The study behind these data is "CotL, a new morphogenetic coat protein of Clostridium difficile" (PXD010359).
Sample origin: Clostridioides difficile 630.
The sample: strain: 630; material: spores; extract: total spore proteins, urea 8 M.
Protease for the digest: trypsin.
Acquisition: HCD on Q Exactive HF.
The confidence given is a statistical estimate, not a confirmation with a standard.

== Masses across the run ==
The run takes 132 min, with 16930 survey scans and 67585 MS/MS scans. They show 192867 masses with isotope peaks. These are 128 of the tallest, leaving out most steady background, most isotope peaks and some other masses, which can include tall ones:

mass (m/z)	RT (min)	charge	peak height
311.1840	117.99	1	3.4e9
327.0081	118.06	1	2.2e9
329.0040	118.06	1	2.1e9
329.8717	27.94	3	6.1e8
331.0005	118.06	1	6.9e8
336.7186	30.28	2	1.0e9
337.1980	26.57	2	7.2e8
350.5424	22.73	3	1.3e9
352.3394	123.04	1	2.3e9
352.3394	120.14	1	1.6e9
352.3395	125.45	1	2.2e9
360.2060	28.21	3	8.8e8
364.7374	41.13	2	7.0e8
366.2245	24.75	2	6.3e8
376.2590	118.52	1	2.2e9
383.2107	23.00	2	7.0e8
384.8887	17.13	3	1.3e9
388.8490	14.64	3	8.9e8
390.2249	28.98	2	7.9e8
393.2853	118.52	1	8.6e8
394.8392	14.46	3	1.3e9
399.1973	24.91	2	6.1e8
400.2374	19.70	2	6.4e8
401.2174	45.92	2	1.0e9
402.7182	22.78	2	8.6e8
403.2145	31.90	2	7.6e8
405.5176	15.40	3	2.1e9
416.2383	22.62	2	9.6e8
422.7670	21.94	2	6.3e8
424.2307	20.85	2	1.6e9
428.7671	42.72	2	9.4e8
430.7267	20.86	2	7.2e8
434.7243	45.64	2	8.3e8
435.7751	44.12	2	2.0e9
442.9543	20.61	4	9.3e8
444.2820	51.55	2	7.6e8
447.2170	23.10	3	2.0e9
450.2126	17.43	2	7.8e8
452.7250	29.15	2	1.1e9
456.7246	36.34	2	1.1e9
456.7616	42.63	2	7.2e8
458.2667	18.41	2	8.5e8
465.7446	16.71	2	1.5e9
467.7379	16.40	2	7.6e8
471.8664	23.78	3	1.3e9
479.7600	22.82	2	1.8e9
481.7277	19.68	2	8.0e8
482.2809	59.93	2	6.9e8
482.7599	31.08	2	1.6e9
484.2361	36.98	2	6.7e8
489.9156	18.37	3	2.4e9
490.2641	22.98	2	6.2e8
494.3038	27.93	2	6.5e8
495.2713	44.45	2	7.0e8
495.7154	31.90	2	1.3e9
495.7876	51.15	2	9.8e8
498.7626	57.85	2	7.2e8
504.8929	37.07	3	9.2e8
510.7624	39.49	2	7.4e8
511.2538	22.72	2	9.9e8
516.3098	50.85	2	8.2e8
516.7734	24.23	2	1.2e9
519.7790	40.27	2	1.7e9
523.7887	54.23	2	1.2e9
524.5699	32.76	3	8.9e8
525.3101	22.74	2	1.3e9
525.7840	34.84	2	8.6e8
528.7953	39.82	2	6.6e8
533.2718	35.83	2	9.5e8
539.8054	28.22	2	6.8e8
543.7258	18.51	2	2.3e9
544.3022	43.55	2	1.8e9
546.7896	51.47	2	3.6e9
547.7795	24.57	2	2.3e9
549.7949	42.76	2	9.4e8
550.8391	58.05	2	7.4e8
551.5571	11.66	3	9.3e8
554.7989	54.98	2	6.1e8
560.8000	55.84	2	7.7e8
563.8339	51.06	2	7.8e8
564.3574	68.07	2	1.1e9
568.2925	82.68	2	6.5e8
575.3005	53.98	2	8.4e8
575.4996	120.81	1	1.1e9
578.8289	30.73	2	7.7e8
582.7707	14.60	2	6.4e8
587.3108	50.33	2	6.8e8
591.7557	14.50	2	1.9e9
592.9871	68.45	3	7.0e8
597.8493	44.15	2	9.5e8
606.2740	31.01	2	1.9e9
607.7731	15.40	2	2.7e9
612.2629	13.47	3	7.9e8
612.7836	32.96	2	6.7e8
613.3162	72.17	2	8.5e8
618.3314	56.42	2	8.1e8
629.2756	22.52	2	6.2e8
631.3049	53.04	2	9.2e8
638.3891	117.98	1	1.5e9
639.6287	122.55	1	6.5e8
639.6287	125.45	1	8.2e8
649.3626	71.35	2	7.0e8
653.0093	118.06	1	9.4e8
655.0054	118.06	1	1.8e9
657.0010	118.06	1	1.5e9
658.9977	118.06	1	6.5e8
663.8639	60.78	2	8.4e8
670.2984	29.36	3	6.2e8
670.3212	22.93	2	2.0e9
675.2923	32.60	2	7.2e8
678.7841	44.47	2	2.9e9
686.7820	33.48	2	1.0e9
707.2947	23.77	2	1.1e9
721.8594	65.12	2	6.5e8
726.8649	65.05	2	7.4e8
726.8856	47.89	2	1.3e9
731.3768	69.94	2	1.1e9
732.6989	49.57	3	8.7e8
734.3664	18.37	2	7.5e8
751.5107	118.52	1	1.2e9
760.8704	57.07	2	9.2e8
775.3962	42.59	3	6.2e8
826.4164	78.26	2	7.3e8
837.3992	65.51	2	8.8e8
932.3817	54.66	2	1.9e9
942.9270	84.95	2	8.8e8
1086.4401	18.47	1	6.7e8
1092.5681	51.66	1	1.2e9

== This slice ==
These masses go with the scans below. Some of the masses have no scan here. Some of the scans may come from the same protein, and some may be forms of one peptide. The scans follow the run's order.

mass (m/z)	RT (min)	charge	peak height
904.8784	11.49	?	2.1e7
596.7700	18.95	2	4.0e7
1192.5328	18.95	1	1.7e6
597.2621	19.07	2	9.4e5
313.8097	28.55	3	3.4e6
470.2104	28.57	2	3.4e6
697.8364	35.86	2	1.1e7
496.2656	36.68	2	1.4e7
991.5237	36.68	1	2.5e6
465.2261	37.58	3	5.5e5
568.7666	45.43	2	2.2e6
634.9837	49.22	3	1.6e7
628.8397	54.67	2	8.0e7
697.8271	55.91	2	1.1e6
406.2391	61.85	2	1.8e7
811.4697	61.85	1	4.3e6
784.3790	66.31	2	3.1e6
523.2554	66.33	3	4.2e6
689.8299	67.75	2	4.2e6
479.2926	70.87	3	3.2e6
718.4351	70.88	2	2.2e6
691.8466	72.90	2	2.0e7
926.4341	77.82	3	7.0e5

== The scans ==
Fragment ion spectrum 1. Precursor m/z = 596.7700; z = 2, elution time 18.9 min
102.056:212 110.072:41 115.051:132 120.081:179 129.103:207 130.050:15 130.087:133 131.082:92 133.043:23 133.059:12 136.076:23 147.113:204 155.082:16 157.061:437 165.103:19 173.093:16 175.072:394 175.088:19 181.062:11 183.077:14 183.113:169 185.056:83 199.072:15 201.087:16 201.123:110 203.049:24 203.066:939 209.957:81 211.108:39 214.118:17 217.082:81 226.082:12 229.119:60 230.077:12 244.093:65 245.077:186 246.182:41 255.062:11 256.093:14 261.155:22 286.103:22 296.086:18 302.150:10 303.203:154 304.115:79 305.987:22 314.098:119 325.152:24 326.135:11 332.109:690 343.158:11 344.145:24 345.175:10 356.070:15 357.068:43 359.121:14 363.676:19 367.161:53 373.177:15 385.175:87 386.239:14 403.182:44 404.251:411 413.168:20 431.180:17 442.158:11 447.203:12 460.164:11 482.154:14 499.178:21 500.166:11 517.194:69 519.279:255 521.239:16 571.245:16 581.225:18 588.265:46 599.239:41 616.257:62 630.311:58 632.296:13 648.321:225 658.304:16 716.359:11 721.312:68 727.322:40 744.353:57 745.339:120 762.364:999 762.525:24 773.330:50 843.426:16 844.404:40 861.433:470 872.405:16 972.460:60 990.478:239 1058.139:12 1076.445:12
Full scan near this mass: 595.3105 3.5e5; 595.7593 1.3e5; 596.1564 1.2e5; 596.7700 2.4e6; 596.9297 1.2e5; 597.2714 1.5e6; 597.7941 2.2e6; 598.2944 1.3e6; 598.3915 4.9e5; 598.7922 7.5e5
Ions assigned: 147.113 [y1]; 246.182 [y2]; 303.203 [y3]; 404.251 [y4]; 519.279 [y5]; 648.321 [y6]; 762.364 [y7]; 861.433 [y8]; 990.478 [y9]; 203.066 [b2]; 332.109 [b3]; 431.180 [b4]; 129.103 [y1-H2O]; 130.087 [y1-NH3]; 386.239 [y4-H2O]; 630.311 [y6-H2O]; 744.353 [y7-H2O]; 745.339 [y7-NH3]; 843.426 [y8-H2O]; 844.404 [y8-NH3]; 972.460 [y9-H2O]; 185.056 [b2-H2O]; 314.098 [b3-H2O]; 413.168 [b4-H2O]; 175.072 [a2]; 304.115 [a3]; 403.182 [a4]; 199.072 [internal-DT-H2O]; 201.123 [internal-EV-CO]; 211.108 [internal-EV-H2O]; 214.118 [internal-VN]; 217.082 [internal-DT]; 226.082 [internal-NE-H2O]; 229.119 [internal-EV]; 244.093 [internal-NE]; 245.077 [internal-DE]; 326.135 [internal-DEV-H2O]; 344.145 [internal-DEV]; 359.121 [internal-NED]; 102.056 [imm E]
Candidate: SDEVNEDTGVK - 0.99
Source protein: Uncharacterized protein (CD630_27160, Q183F1)

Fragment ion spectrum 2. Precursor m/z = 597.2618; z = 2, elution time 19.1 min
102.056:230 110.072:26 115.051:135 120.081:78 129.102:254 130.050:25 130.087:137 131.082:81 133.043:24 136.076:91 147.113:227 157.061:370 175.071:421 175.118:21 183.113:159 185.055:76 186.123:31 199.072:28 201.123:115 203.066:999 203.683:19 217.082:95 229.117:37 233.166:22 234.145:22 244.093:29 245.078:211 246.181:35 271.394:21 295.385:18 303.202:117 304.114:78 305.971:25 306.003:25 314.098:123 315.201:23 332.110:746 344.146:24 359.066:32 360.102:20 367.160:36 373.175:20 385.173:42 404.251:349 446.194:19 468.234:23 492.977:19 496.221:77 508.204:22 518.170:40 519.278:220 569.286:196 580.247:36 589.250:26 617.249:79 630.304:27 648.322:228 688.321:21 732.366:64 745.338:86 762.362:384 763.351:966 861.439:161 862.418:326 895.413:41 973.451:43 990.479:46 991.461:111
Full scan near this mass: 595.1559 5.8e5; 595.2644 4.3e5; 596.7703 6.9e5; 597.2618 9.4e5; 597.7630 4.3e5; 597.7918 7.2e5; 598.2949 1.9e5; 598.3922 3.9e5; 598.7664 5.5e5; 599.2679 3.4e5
Compared with scan 1, this peptide measures about 0.98 Da heavier. The peaks in common include scan 1's b2, b3, y1, y2, y3, y4, y5 and y6. Moved by the same mass: scan 1's y7 to 763.351, y8 to 862.418, y9 to 991.461.
Ions assigned: 147.113 [y1]; 246.181 [y2]; 303.202 [y3]; 404.251 [y4]; 519.278 [y5]; 648.322 [y6]; 763.351 [y7]; 862.418 [y8]; 991.461 [y9]; 203.066 [b2]; 332.110 [b3]; 129.102 [y1-H2O]; 130.087 [y1-NH3]; 630.304 [y6-H2O]; 745.338 [y7-H2O]; 373.175 [y7-H2O++]; 973.451 [y9-H2O]; 185.055 [b2-H2O]; 314.098 [b3-H2O]; 175.071 [a2]; 304.114 [a3]; 199.072 [internal-DT-H2O]; 201.123 [internal-EV-CO]; 217.082 [internal-DT]; 229.117 [internal-EV]; 245.078 [internal-DE]; 344.146 [internal-DEV]; 360.102 [internal-N[Deamidated]ED]; 102.056 [imm E]
Candidate: SDEVN[Deamidated]EDTGVK - 0.98
Source protein: Uncharacterized protein (CD630_27160, Q183F1)

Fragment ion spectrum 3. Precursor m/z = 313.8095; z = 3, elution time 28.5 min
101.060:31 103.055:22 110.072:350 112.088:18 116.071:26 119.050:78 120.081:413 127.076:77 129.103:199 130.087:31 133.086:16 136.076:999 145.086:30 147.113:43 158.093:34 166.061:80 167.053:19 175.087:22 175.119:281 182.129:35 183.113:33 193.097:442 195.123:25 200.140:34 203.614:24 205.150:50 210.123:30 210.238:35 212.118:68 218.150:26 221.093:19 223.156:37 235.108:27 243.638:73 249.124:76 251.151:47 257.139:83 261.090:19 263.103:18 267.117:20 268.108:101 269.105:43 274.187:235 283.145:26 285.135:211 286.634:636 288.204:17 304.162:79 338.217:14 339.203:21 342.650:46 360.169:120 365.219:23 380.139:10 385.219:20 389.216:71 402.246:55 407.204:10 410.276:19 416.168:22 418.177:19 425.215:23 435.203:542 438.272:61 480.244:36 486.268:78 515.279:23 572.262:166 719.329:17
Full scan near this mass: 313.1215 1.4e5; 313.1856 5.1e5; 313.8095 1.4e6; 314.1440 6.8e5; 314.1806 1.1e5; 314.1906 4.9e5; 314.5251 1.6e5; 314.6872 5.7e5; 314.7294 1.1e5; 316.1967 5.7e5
Ions assigned: 175.119 [y1]; 304.162 [y2]; 435.203 [y3]; 572.262 [y4]; 286.634 [y4++]; 719.329 [y5]; 360.169 [y5++]; 221.093 [b2]; 158.093 [y1-NH3]; 418.177 [y3-NH3]; 193.097 [a2]; 257.139 [internal-FH-CO]; 261.090 [internal-ME]; 269.105 [internal-HM]; 285.135 [internal-FH]; 110.072 [imm H]; 112.088 [imm R-NH3]; 120.081 [imm F]; 136.076 [imm Y]
Candidate: GYFHMER - 0.99
Source protein: Uncharacterized protein (CD630_27160, Q183F1)

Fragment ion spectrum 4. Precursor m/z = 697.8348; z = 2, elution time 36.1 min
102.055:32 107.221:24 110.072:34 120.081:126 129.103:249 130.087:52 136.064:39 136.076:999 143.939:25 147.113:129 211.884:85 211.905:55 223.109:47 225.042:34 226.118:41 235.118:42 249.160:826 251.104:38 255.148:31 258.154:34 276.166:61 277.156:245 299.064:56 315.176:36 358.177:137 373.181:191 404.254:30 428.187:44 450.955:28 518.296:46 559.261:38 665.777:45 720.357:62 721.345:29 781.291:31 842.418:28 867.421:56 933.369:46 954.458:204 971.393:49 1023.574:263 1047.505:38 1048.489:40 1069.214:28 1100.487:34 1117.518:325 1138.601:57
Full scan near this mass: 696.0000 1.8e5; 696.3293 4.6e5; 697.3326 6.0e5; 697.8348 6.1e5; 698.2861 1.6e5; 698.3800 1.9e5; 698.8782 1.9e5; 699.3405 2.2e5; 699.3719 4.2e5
Ions assigned: 147.113 [y1]; 404.254 [y3]; 518.296 [y4]; 720.357 [y6]; 867.421 [y7]; 954.458 [y8]; 1117.518 [y9]; 559.261 [y9++]; 277.156 [b2]; 129.103 [y1-H2O]; 130.087 [y1-NH3]; 249.160 [a2]; 223.109 [internal-YS-CO]; 251.104 [internal-YS]; 102.055 [imm E]; 120.081 [imm F]; 136.076 [imm Y]
Candidate: YIYSFSDNKEK via the M+1 peak - 0.99
Source protein: Uncharacterized protein (CD630_27160, Q183F1)

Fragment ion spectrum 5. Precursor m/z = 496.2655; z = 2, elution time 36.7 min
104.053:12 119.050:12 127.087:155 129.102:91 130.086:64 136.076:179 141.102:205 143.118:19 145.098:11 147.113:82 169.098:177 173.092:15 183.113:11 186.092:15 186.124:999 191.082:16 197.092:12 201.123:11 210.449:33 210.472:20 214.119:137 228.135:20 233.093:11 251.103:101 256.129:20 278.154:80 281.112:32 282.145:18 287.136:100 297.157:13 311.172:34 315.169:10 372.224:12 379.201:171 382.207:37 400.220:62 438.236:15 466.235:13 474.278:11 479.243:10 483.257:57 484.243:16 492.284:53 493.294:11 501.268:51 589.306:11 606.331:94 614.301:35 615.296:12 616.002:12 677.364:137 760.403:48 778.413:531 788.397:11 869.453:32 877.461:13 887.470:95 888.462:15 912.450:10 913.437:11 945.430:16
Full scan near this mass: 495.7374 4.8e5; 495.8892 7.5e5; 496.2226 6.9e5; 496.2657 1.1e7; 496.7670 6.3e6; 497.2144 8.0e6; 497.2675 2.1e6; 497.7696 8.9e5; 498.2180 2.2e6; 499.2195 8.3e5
Ions assigned: 147.113 [y1]; 278.154 [y2]; 379.201 [y3]; 492.284 [y4]; 606.331 [y5]; 677.364 [y6]; 778.413 [y7]; 214.119 [b2]; 315.169 [b3]; 129.102 [y1-H2O]; 130.086 [y1-NH3]; 474.278 [y4-H2O]; 589.306 [y5-NH3]; 760.403 [y7-H2O]; 197.092 [b2-NH3]; 297.157 [b3-H2O]; 186.124 [a2]; 145.098 [internal-TA-CO]; 173.092 [internal-TA]; 183.113 [internal-VT-H2O]; 201.123 [internal-VT]; 228.135 [internal-NL]; 287.136 [internal-TAN]; 400.220 [internal-TANL]; 104.053 [imm M]
Candidate: NVTANLTMK - 0.99
Source protein: Uncharacterized protein (CD630_27160, Q183F1)

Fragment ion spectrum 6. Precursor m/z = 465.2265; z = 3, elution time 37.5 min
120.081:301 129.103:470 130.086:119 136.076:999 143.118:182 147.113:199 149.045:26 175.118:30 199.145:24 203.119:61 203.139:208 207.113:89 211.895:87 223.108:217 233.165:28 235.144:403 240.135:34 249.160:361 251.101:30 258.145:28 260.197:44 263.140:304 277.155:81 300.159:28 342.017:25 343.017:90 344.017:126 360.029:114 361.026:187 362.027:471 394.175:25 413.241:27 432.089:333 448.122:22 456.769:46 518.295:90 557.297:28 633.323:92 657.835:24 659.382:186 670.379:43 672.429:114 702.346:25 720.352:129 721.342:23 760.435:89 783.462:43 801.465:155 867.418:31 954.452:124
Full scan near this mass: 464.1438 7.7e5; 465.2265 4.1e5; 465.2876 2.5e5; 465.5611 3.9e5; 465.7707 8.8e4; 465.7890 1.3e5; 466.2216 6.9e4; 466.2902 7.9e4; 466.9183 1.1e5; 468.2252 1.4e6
Ions assigned: 147.113 [y1]; 518.295 [y4]; 633.323 [y5]; 720.352 [y6]; 867.418 [y7]; 954.452 [y8]; 277.155 [b2]; 129.103 [y1-H2O]; 130.086 [y1-NH3]; 258.145 [y2-H2O]; 702.346 [y6-H2O]; 249.160 [a2]; 120.081 [imm F]; 136.076 [imm Y]
Candidate: YIYSFSDNKEK - 0.99
Source protein: Uncharacterized protein (CD630_27160, Q183F1)

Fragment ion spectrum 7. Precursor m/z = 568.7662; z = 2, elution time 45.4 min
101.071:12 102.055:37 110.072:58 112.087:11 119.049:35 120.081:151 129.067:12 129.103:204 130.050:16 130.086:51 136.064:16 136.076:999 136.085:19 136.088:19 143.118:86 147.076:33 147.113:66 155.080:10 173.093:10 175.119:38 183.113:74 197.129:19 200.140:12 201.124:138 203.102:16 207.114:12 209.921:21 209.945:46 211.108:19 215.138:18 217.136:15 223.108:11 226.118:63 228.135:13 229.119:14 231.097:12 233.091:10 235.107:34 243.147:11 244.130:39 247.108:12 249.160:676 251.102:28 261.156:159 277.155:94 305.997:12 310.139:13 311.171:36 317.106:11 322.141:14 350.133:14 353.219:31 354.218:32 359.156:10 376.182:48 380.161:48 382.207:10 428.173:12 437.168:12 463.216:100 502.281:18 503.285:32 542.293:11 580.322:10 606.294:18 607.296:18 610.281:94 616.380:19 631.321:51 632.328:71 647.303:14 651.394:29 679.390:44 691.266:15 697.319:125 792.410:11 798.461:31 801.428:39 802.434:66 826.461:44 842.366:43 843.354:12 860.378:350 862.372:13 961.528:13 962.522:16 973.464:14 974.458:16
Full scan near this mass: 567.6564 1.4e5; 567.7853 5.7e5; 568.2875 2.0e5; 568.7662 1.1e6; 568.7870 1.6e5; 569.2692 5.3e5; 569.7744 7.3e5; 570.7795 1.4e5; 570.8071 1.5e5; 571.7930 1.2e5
Compared with scan 6, this peptide measures about 257.14 Da lighter. Shared peaks include scan 6's b2 and y1. Moved by the same mass: that scan's y4 to 261.156 (y2 here), y5 to 376.182 (y3 here), y6 to 463.216 (y4 here), y7 to 610.281 (y5 here), y8 to 697.319 (y6 here).
Ions assigned: 147.113 [y1]; 261.156 [y2]; 376.182 [y3]; 463.216 [y4]; 610.281 [y5]; 697.319 [y6]; 860.378 [y7]; 973.464 [y8]; 277.155 [b2]; 129.103 [y1-H2O]; 130.086 [y1-NH3]; 243.147 [y2-H2O]; 244.130 [y2-NH3]; 359.156 [y3-NH3]; 223.108 [y4-H2O++]; 842.366 [y7-H2O]; 843.354 [y7-NH3]; 249.160 [a2]; 207.114 [internal-SF-CO]; 233.091 [internal-YS-H2O]; 235.107 [internal-SF]; 251.102 [internal-YS]; 322.141 [internal-SFS]; 350.133 [internal-FSD]; 437.168 [internal-SFSD]; 120.081 [imm F]; 136.076 [imm Y]
Candidate: YIYSFSDNK - 0.99
Source protein: Uncharacterized protein (CD630_27160, Q183F1)

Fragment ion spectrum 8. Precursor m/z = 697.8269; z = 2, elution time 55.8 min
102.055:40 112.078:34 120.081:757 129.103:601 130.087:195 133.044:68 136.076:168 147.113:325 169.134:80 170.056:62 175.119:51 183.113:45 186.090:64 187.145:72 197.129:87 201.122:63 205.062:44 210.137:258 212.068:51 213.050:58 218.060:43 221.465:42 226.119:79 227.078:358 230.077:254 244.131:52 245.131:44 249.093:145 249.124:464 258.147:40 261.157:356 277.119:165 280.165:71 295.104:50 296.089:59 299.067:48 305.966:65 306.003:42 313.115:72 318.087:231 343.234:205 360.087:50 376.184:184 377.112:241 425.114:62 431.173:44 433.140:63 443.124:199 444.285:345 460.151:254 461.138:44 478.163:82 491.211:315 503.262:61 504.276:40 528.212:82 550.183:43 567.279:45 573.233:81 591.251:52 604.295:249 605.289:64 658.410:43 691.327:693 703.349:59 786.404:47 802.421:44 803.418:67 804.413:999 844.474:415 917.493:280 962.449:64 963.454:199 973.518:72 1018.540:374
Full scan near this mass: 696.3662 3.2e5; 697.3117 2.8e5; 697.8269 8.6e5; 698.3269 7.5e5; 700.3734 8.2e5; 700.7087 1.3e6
Ions assigned: 147.113 [y1]; 261.157 [y2]; 376.184 [y3]; 491.211 [y4]; 604.295 [y5]; 691.327 [y6]; 804.413 [y7]; 917.493 [y8]; 1018.540 [y9]; 230.077 [b2]; 377.112 [b3]; 478.163 [b4]; 591.251 [b5]; 129.103 [y1-H2O]; 130.087 [y1-NH3]; 244.131 [y2-NH3]; 786.404 [y7-H2O]; 212.068 [b2-H2O]; 213.050 [b2-NH3]; 313.115 [b3-CH4SO]; 360.087 [b3-NH3]; 460.151 [b4-H2O]; 461.138 [b4-NH3]; 573.233 [b5-H2O]; 183.113 [internal-LS-H2O]; 201.122 [internal-LS]; 249.093 [internal-M[Oxidation]T]
Candidate: DNM[Oxidation]TILSLDDNK - 0.99
Source protein: Uncharacterized protein (CD630_27160, Q183F1)

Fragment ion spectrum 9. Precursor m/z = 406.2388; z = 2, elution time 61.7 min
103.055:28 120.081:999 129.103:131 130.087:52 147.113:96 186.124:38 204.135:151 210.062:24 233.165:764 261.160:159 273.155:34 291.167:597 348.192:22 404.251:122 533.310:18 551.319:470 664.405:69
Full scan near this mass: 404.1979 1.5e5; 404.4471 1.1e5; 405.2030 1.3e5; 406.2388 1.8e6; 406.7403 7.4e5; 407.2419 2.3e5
Ions assigned: 147.113 [y1]; 204.135 [y2]; 291.167 [y3]; 404.251 [y4]; 551.319 [y5]; 664.405 [y6]; 261.160 [b2]; 129.103 [y1-H2O]; 130.087 [y1-NH3]; 186.124 [y2-H2O]; 273.155 [y3-H2O]; 533.310 [y5-H2O]; 233.165 [a2]; 348.192 [internal-FIS]; 120.081 [imm F]
Candidate: FIFISGK - 0.99
Source protein: Uncharacterized protein (CD630_27160, Q183F1)

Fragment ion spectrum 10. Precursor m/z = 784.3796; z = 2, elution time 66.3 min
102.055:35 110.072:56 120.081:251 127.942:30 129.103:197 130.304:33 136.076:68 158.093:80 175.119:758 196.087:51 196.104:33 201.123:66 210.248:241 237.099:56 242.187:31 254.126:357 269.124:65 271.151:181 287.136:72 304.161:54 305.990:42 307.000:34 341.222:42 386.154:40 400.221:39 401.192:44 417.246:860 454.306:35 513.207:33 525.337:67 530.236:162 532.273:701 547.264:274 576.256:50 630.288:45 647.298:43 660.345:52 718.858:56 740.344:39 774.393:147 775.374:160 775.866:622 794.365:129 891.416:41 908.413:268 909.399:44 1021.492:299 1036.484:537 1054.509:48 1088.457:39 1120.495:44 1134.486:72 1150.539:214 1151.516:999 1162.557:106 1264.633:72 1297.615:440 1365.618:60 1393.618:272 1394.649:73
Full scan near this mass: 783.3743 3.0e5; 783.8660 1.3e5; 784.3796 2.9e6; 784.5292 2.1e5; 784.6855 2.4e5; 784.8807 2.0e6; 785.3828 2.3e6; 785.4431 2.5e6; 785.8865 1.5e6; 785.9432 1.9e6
Ions assigned: 175.119 [y1]; 304.161 [y2]; 417.246 [y3]; 532.273 [y4]; 647.298 [y5]; 794.365 [y6]; 908.413 [y7]; 1021.492 [y8]; 1150.539 [y9]; 1297.615 [y10]; 271.151 [b2]; 547.264 [b4]; 660.345 [b5]; 774.393 [b6]; 1036.484 [b8]; 1151.516 [b9]; 576.256 [b9++]; 1393.618 [b11]; 158.093 [y1-NH3]; 287.136 [y2-NH3]; 400.221 [y3-NH3]; 254.126 [b2-NH3]; 401.192 [b3-NH3]; 530.236 [b4-NH3]; 1134.486 [b9-NH3]; 775.374 [precursor-H2O++]; 775.866 [precursor-NH3++]; 102.055 [imm E]; 120.081 [imm F]
Candidate: NRFEINFDDIER - 0.99
Source protein: Uncharacterized protein (CD630_27160, Q183F1)

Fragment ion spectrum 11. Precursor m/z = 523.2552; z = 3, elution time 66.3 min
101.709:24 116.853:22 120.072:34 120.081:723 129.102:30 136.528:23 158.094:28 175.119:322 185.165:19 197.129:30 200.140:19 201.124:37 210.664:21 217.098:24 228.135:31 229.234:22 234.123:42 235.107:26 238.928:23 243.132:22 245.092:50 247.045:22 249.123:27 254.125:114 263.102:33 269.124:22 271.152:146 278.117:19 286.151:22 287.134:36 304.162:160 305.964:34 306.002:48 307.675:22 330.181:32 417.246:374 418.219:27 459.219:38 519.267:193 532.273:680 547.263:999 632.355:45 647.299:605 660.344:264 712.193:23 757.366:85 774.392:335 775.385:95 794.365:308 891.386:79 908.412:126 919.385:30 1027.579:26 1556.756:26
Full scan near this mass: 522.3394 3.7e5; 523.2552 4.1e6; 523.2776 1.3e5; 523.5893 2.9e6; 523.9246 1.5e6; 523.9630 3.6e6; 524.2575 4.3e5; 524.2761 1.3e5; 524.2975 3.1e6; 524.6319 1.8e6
The same neutral mass as scan 10, at another charge and at about the same time. Shared peaks include scan 10's b6, y1, y2, y3, y4, y5, y6 and y7.
Ions assigned: 175.119 [y1]; 304.162 [y2]; 417.246 [y3]; 532.273 [y4]; 647.299 [y5]; 794.365 [y6]; 908.412 [y7]; 271.152 [b2]; 418.219 [b3]; 547.263 [b4]; 660.344 [b5]; 774.392 [b6]; 158.094 [y1-NH3]; 286.151 [y2-H2O]; 287.134 [y2-NH3]; 891.386 [y7-NH3]; 254.125 [b2-NH3]; 757.366 [b6-NH3]; 519.267 [a4]; 632.355 [a5]; 200.140 [internal-IN-CO]; 228.135 [internal-IN]; 235.107 [internal-FD-CO]; 263.102 [internal-FD]; 120.081 [imm F]
Candidate: NRFEINFDDIER - 0.99
Source protein: Uncharacterized protein (CD630_27160, Q183F1)

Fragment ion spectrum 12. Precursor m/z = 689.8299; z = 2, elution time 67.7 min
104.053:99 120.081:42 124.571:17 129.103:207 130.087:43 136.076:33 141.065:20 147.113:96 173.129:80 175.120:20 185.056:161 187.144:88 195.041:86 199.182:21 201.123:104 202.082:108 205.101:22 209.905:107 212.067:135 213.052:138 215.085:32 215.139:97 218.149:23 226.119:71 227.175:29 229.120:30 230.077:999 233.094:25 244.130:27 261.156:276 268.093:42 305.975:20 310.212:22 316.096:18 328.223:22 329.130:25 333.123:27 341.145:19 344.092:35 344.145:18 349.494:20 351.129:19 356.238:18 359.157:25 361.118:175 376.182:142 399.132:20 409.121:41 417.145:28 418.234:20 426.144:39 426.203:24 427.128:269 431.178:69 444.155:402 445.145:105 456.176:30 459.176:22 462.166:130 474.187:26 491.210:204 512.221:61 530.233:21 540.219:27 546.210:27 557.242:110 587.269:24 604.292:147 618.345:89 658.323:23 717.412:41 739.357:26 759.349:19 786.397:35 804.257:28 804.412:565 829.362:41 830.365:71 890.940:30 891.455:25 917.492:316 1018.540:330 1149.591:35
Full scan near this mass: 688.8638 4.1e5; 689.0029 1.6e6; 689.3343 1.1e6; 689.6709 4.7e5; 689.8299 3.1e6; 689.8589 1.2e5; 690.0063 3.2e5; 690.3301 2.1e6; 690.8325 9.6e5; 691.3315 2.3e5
Against scan 8, the neutral mass is about 15.99 Da lighter. Recurring here: scan 8's y1, y2, y3, y4, y5, y7, y8 and y9. Moved by the same mass: scan 8's b3 to 361.118, b4 to 462.166.
Ions assigned: 147.113 [y1]; 261.156 [y2]; 376.182 [y3]; 491.210 [y4]; 604.292 [y5]; 804.412 [y7]; 917.492 [y8]; 1018.540 [y9]; 1149.591 [y10]; 230.077 [b2]; 361.118 [b3]; 462.166 [b4]; 129.103 [y1-H2O]; 130.087 [y1-NH3]; 244.130 [y2-NH3]; 359.157 [y3-NH3]; 474.187 [y4-NH3]; 587.269 [y5-NH3]; 786.397 [y7-H2O]; 212.067 [b2-H2O]; 213.052 [b2-NH3]; 344.092 [b3-NH3]; 444.155 [b4-H2O]; 557.242 [b5-H2O]; 202.082 [a2]; 333.123 [a3]; 173.129 [internal-LS-CO]; 187.144 [internal-TI-CO]; 199.182 [internal-IL-CO]; 201.123 [internal-LS]; 205.101 [internal-MT-CO]; 215.085 [internal-MT-H2O]; 215.139 [internal-TI]; 227.175 [internal-IL]; 229.120 [internal-LD]; 233.094 [internal-MT]; 310.212 [internal-TIL-H2O]; 328.223 [internal-TIL]; 344.145 [internal-LDD]; 431.178 [internal-SLDD]; 104.053 [imm M]
Candidate: DNMTILSLDDNK - 0.99
Source protein: Uncharacterized protein (CD630_27160, Q183F1)

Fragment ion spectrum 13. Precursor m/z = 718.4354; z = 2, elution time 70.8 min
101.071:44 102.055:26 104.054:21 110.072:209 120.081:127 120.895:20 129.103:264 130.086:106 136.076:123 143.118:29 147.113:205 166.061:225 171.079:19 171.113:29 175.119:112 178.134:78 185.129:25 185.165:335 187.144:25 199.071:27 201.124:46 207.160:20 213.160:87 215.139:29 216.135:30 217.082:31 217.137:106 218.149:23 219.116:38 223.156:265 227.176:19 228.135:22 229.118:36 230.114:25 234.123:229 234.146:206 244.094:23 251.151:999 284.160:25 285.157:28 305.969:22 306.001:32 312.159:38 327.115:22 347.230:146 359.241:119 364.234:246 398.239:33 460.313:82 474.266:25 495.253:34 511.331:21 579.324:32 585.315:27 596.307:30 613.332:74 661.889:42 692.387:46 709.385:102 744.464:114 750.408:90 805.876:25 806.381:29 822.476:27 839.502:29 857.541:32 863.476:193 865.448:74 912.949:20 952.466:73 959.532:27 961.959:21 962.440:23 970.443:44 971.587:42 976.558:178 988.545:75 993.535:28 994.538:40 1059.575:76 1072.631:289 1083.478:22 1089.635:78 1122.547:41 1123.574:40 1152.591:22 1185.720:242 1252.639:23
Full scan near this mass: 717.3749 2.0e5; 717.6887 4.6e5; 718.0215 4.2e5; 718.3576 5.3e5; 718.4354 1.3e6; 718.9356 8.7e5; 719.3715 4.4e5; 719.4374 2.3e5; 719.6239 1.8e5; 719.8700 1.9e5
Ions assigned: 147.113 [y1]; 234.146 [y2]; 347.230 [y3]; 460.313 [y4]; 744.464 [y7]; 857.541 [y8]; 971.587 [y9]; 1072.631 [y10]; 1185.720 [y11]; 661.889 [y12++]; 251.151 [b2]; 364.234 [b3]; 579.324 [b5]; 863.476 [b8]; 976.558 [b9]; 1089.635 [b10]; 129.103 [y1-H2O]; 130.086 [y1-NH3]; 216.135 [y2-H2O]; 959.532 [b9-NH3]; 223.156 [a2]; 143.118 [internal-LG-CO]; 171.113 [internal-LG]; 187.144 [internal-IT-CO]; 201.124 [internal-IS]; 215.139 [internal-IT]; 227.176 [internal-II]; 228.135 [internal-NL]; 285.157 [internal-NLG]; 398.239 [internal-LGNI]; 110.072 [imm H]
Candidate: LHITNLGNIIISK - 0.99
Source protein: Uncharacterized protein (CD630_27160, Q183F1)

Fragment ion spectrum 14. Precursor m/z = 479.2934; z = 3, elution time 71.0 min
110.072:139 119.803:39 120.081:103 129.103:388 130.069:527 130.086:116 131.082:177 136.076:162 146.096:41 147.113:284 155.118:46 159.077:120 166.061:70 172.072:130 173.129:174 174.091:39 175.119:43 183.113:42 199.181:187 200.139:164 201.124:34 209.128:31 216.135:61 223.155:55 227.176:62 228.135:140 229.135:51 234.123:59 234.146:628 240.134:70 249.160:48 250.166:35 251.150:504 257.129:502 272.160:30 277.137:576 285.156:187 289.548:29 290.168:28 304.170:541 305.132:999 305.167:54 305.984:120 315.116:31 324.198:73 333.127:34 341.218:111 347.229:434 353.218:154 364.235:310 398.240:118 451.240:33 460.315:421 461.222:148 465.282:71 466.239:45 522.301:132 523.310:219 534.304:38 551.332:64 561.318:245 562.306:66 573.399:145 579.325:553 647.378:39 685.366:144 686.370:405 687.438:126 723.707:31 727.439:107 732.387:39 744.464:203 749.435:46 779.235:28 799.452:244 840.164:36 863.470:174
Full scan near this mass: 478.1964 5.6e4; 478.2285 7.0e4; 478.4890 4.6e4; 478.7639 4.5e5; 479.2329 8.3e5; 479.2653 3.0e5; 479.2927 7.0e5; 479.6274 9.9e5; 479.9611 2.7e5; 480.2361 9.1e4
The same neutral mass as scan 13, in a different charge state and at about the same time. Shared peaks include scan 13's b3, b5, b8, y1, y2, y3, y4 and y7.
Ions assigned: 147.113 [y1]; 234.146 [y2]; 347.229 [y3]; 460.315 [y4]; 573.399 [y5]; 687.438 [y6]; 744.464 [y7]; 251.150 [b2]; 364.235 [b3]; 465.282 [b4]; 579.325 [b5]; 290.168 [b5++]; 749.435 [b7]; 863.470 [b8]; 129.103 [y1-H2O]; 130.086 [y1-NH3]; 216.135 [y2-H2O]; 727.439 [y7-NH3]; 561.318 [b5-H2O]; 562.306 [b5-NH3]; 223.155 [a2]; 551.332 [a5]; 285.156 [internal-NLG]; 341.218 [internal-NII]; 398.240 [internal-LGNI]; 466.239 [internal-HITN]; 110.072 [imm H]
Candidate: LHITNLGNIIISK - 0.99
Source protein: Uncharacterized protein (CD630_27160, Q183F1)

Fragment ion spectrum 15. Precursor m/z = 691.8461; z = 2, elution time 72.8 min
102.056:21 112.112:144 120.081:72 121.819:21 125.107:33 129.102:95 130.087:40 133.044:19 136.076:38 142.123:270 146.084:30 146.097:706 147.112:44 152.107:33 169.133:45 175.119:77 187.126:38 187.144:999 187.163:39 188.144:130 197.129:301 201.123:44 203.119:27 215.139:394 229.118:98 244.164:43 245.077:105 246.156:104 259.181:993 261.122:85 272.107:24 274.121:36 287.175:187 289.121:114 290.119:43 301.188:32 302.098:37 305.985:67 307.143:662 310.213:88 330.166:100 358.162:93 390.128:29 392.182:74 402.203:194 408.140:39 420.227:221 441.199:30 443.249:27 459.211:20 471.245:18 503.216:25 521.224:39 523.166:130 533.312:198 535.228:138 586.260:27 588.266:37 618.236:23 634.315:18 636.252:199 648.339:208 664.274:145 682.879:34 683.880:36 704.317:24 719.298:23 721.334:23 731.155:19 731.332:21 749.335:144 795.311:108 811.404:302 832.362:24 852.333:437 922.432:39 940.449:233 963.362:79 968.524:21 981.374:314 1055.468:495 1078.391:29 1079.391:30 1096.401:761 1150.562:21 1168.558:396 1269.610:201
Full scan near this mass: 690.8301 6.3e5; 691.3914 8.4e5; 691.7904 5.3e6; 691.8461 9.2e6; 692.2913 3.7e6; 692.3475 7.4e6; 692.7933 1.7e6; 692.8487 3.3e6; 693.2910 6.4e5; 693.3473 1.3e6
Ions assigned: 147.112 [y1]; 307.143 [y2]; 420.227 [y3]; 533.312 [y4]; 648.339 [y5]; 811.404 [y6]; 940.449 [y7]; 1055.468 [y8]; 1168.558 [y9]; 1269.610 [y10]; 215.139 [b2]; 443.249 [b4]; 129.102 [y1-H2O]; 130.087 [y1-NH3]; 290.119 [y2-NH3]; 922.432 [y7-H2O]; 197.129 [b2-H2O]; 310.213 [b3-H2O]; 832.362 [b7-H2O]; 187.144 [a2]; 201.123 [internal-LD-CO]; 229.118 [internal-LD]; 245.077 [internal-DE]; 274.121 [internal-IC[Carbamidomethyl]]; 330.166 [internal-TLD]; 358.162 [internal-LDE]; 390.128 [internal-DEY-H2O]; 392.182 [internal-YDL]; 408.140 [internal-DEY]; 459.211 [internal-TLDE]; 521.224 [internal-LDEY]; 523.166 [internal-DEYD]; 102.056 [imm E]; 133.044 [imm C(cam)]; 136.076 [imm Y]
Candidate: ITLDEYDLIC[Carbamidomethyl]K - 0.99
Source protein: Uncharacterized protein (CD630_27160, Q183F1)

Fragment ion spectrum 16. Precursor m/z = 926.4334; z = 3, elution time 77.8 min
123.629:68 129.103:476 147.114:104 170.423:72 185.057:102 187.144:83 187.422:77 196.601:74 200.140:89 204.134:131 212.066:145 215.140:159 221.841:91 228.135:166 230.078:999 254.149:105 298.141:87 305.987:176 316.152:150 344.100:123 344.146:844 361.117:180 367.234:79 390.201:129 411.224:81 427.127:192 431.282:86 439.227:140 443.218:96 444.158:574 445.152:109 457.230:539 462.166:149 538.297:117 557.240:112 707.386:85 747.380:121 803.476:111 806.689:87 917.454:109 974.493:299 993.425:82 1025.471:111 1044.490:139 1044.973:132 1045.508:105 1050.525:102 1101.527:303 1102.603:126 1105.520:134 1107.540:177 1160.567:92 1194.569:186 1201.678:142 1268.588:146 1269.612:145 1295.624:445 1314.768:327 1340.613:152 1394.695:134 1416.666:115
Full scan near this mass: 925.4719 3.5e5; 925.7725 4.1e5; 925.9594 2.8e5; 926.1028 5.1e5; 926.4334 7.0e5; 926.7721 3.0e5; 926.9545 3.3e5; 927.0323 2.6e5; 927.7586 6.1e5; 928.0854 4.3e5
Ions assigned: 147.114 [y1]; 390.201 [y3]; 917.454 [y8]; 974.493 [y9]; 1105.520 [y10]; 1268.588 [y11]; 1044.973 [y18++]; 1101.527 [y19++]; 230.078 [b2]; 361.117 [b3]; 462.166 [b4]; 129.103 [y1-H2O]; 212.066 [b2-H2O]; 444.158 [b4-H2O]; 557.240 [b5-H2O]; 228.135 [internal-GGI]; 298.141 [internal-SLD-H2O]; 316.152 [internal-SLD]; 344.146 [internal-LDD]
Candidate: DNMTILSLDDN[Deamidated]KFYMGGINKDNEK via the M+1 peak - 0.85
Source protein: Uncharacterized protein (CD630_27160, Q183F1)

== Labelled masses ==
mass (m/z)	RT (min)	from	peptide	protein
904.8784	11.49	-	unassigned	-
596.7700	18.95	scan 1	SDEVNEDTGVK	Uncharacterized protein (Q183F1)
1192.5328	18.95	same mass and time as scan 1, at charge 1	SDEVNEDTGVK	Uncharacterized protein (Q183F1)
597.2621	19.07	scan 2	SDEVN[Deamidated]EDTGVK	Uncharacterized protein (Q183F1)
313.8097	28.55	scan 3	GYFHMER	Uncharacterized protein (Q183F1)
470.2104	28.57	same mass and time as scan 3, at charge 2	GYFHMER	Uncharacterized protein (Q183F1)
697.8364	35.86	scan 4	YIYSFSDNKEK via the M+1 peak	Uncharacterized protein (Q183F1)
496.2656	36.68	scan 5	NVTANLTMK	Uncharacterized protein (Q183F1)
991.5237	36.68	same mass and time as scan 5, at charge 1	NVTANLTMK	Uncharacterized protein (Q183F1)
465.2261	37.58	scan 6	YIYSFSDNKEK	Uncharacterized protein (Q183F1)
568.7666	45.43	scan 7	YIYSFSDNK	Uncharacterized protein (Q183F1)
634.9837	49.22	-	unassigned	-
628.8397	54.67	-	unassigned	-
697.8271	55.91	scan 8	DNM[Oxidation]TILSLDDNK	Uncharacterized protein (Q183F1)
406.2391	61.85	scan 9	FIFISGK	Uncharacterized protein (Q183F1)
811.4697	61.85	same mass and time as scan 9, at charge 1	FIFISGK	Uncharacterized protein (Q183F1)
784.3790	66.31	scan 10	NRFEINFDDIER	Uncharacterized protein (Q183F1)
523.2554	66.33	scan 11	NRFEINFDDIER	Uncharacterized protein (Q183F1)
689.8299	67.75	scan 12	DNMTILSLDDNK	Uncharacterized protein (Q183F1)
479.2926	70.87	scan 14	LHITNLGNIIISK	Uncharacterized protein (Q183F1)
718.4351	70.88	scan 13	LHITNLGNIIISK	Uncharacterized protein (Q183F1)
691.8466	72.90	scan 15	ITLDEYDLIC[Carbamidomethyl]K	Uncharacterized protein (Q183F1)
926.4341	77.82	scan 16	DNMTILSLDDN[Deamidated]KFYMGGINKDNEK via the M+1 peak	Uncharacterized protein (Q183F1)

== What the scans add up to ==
- Scans 1, 2, 3, 4, 5, 6, 7, 8, 9, 10, 11, 12, 13, 14, 15 and 16: 11 peptides of Uncharacterized protein (CD630_27160, Q183F1). These scans cover residues 31-65, 94-113, 124-166 and 178-184 of its 663 residues.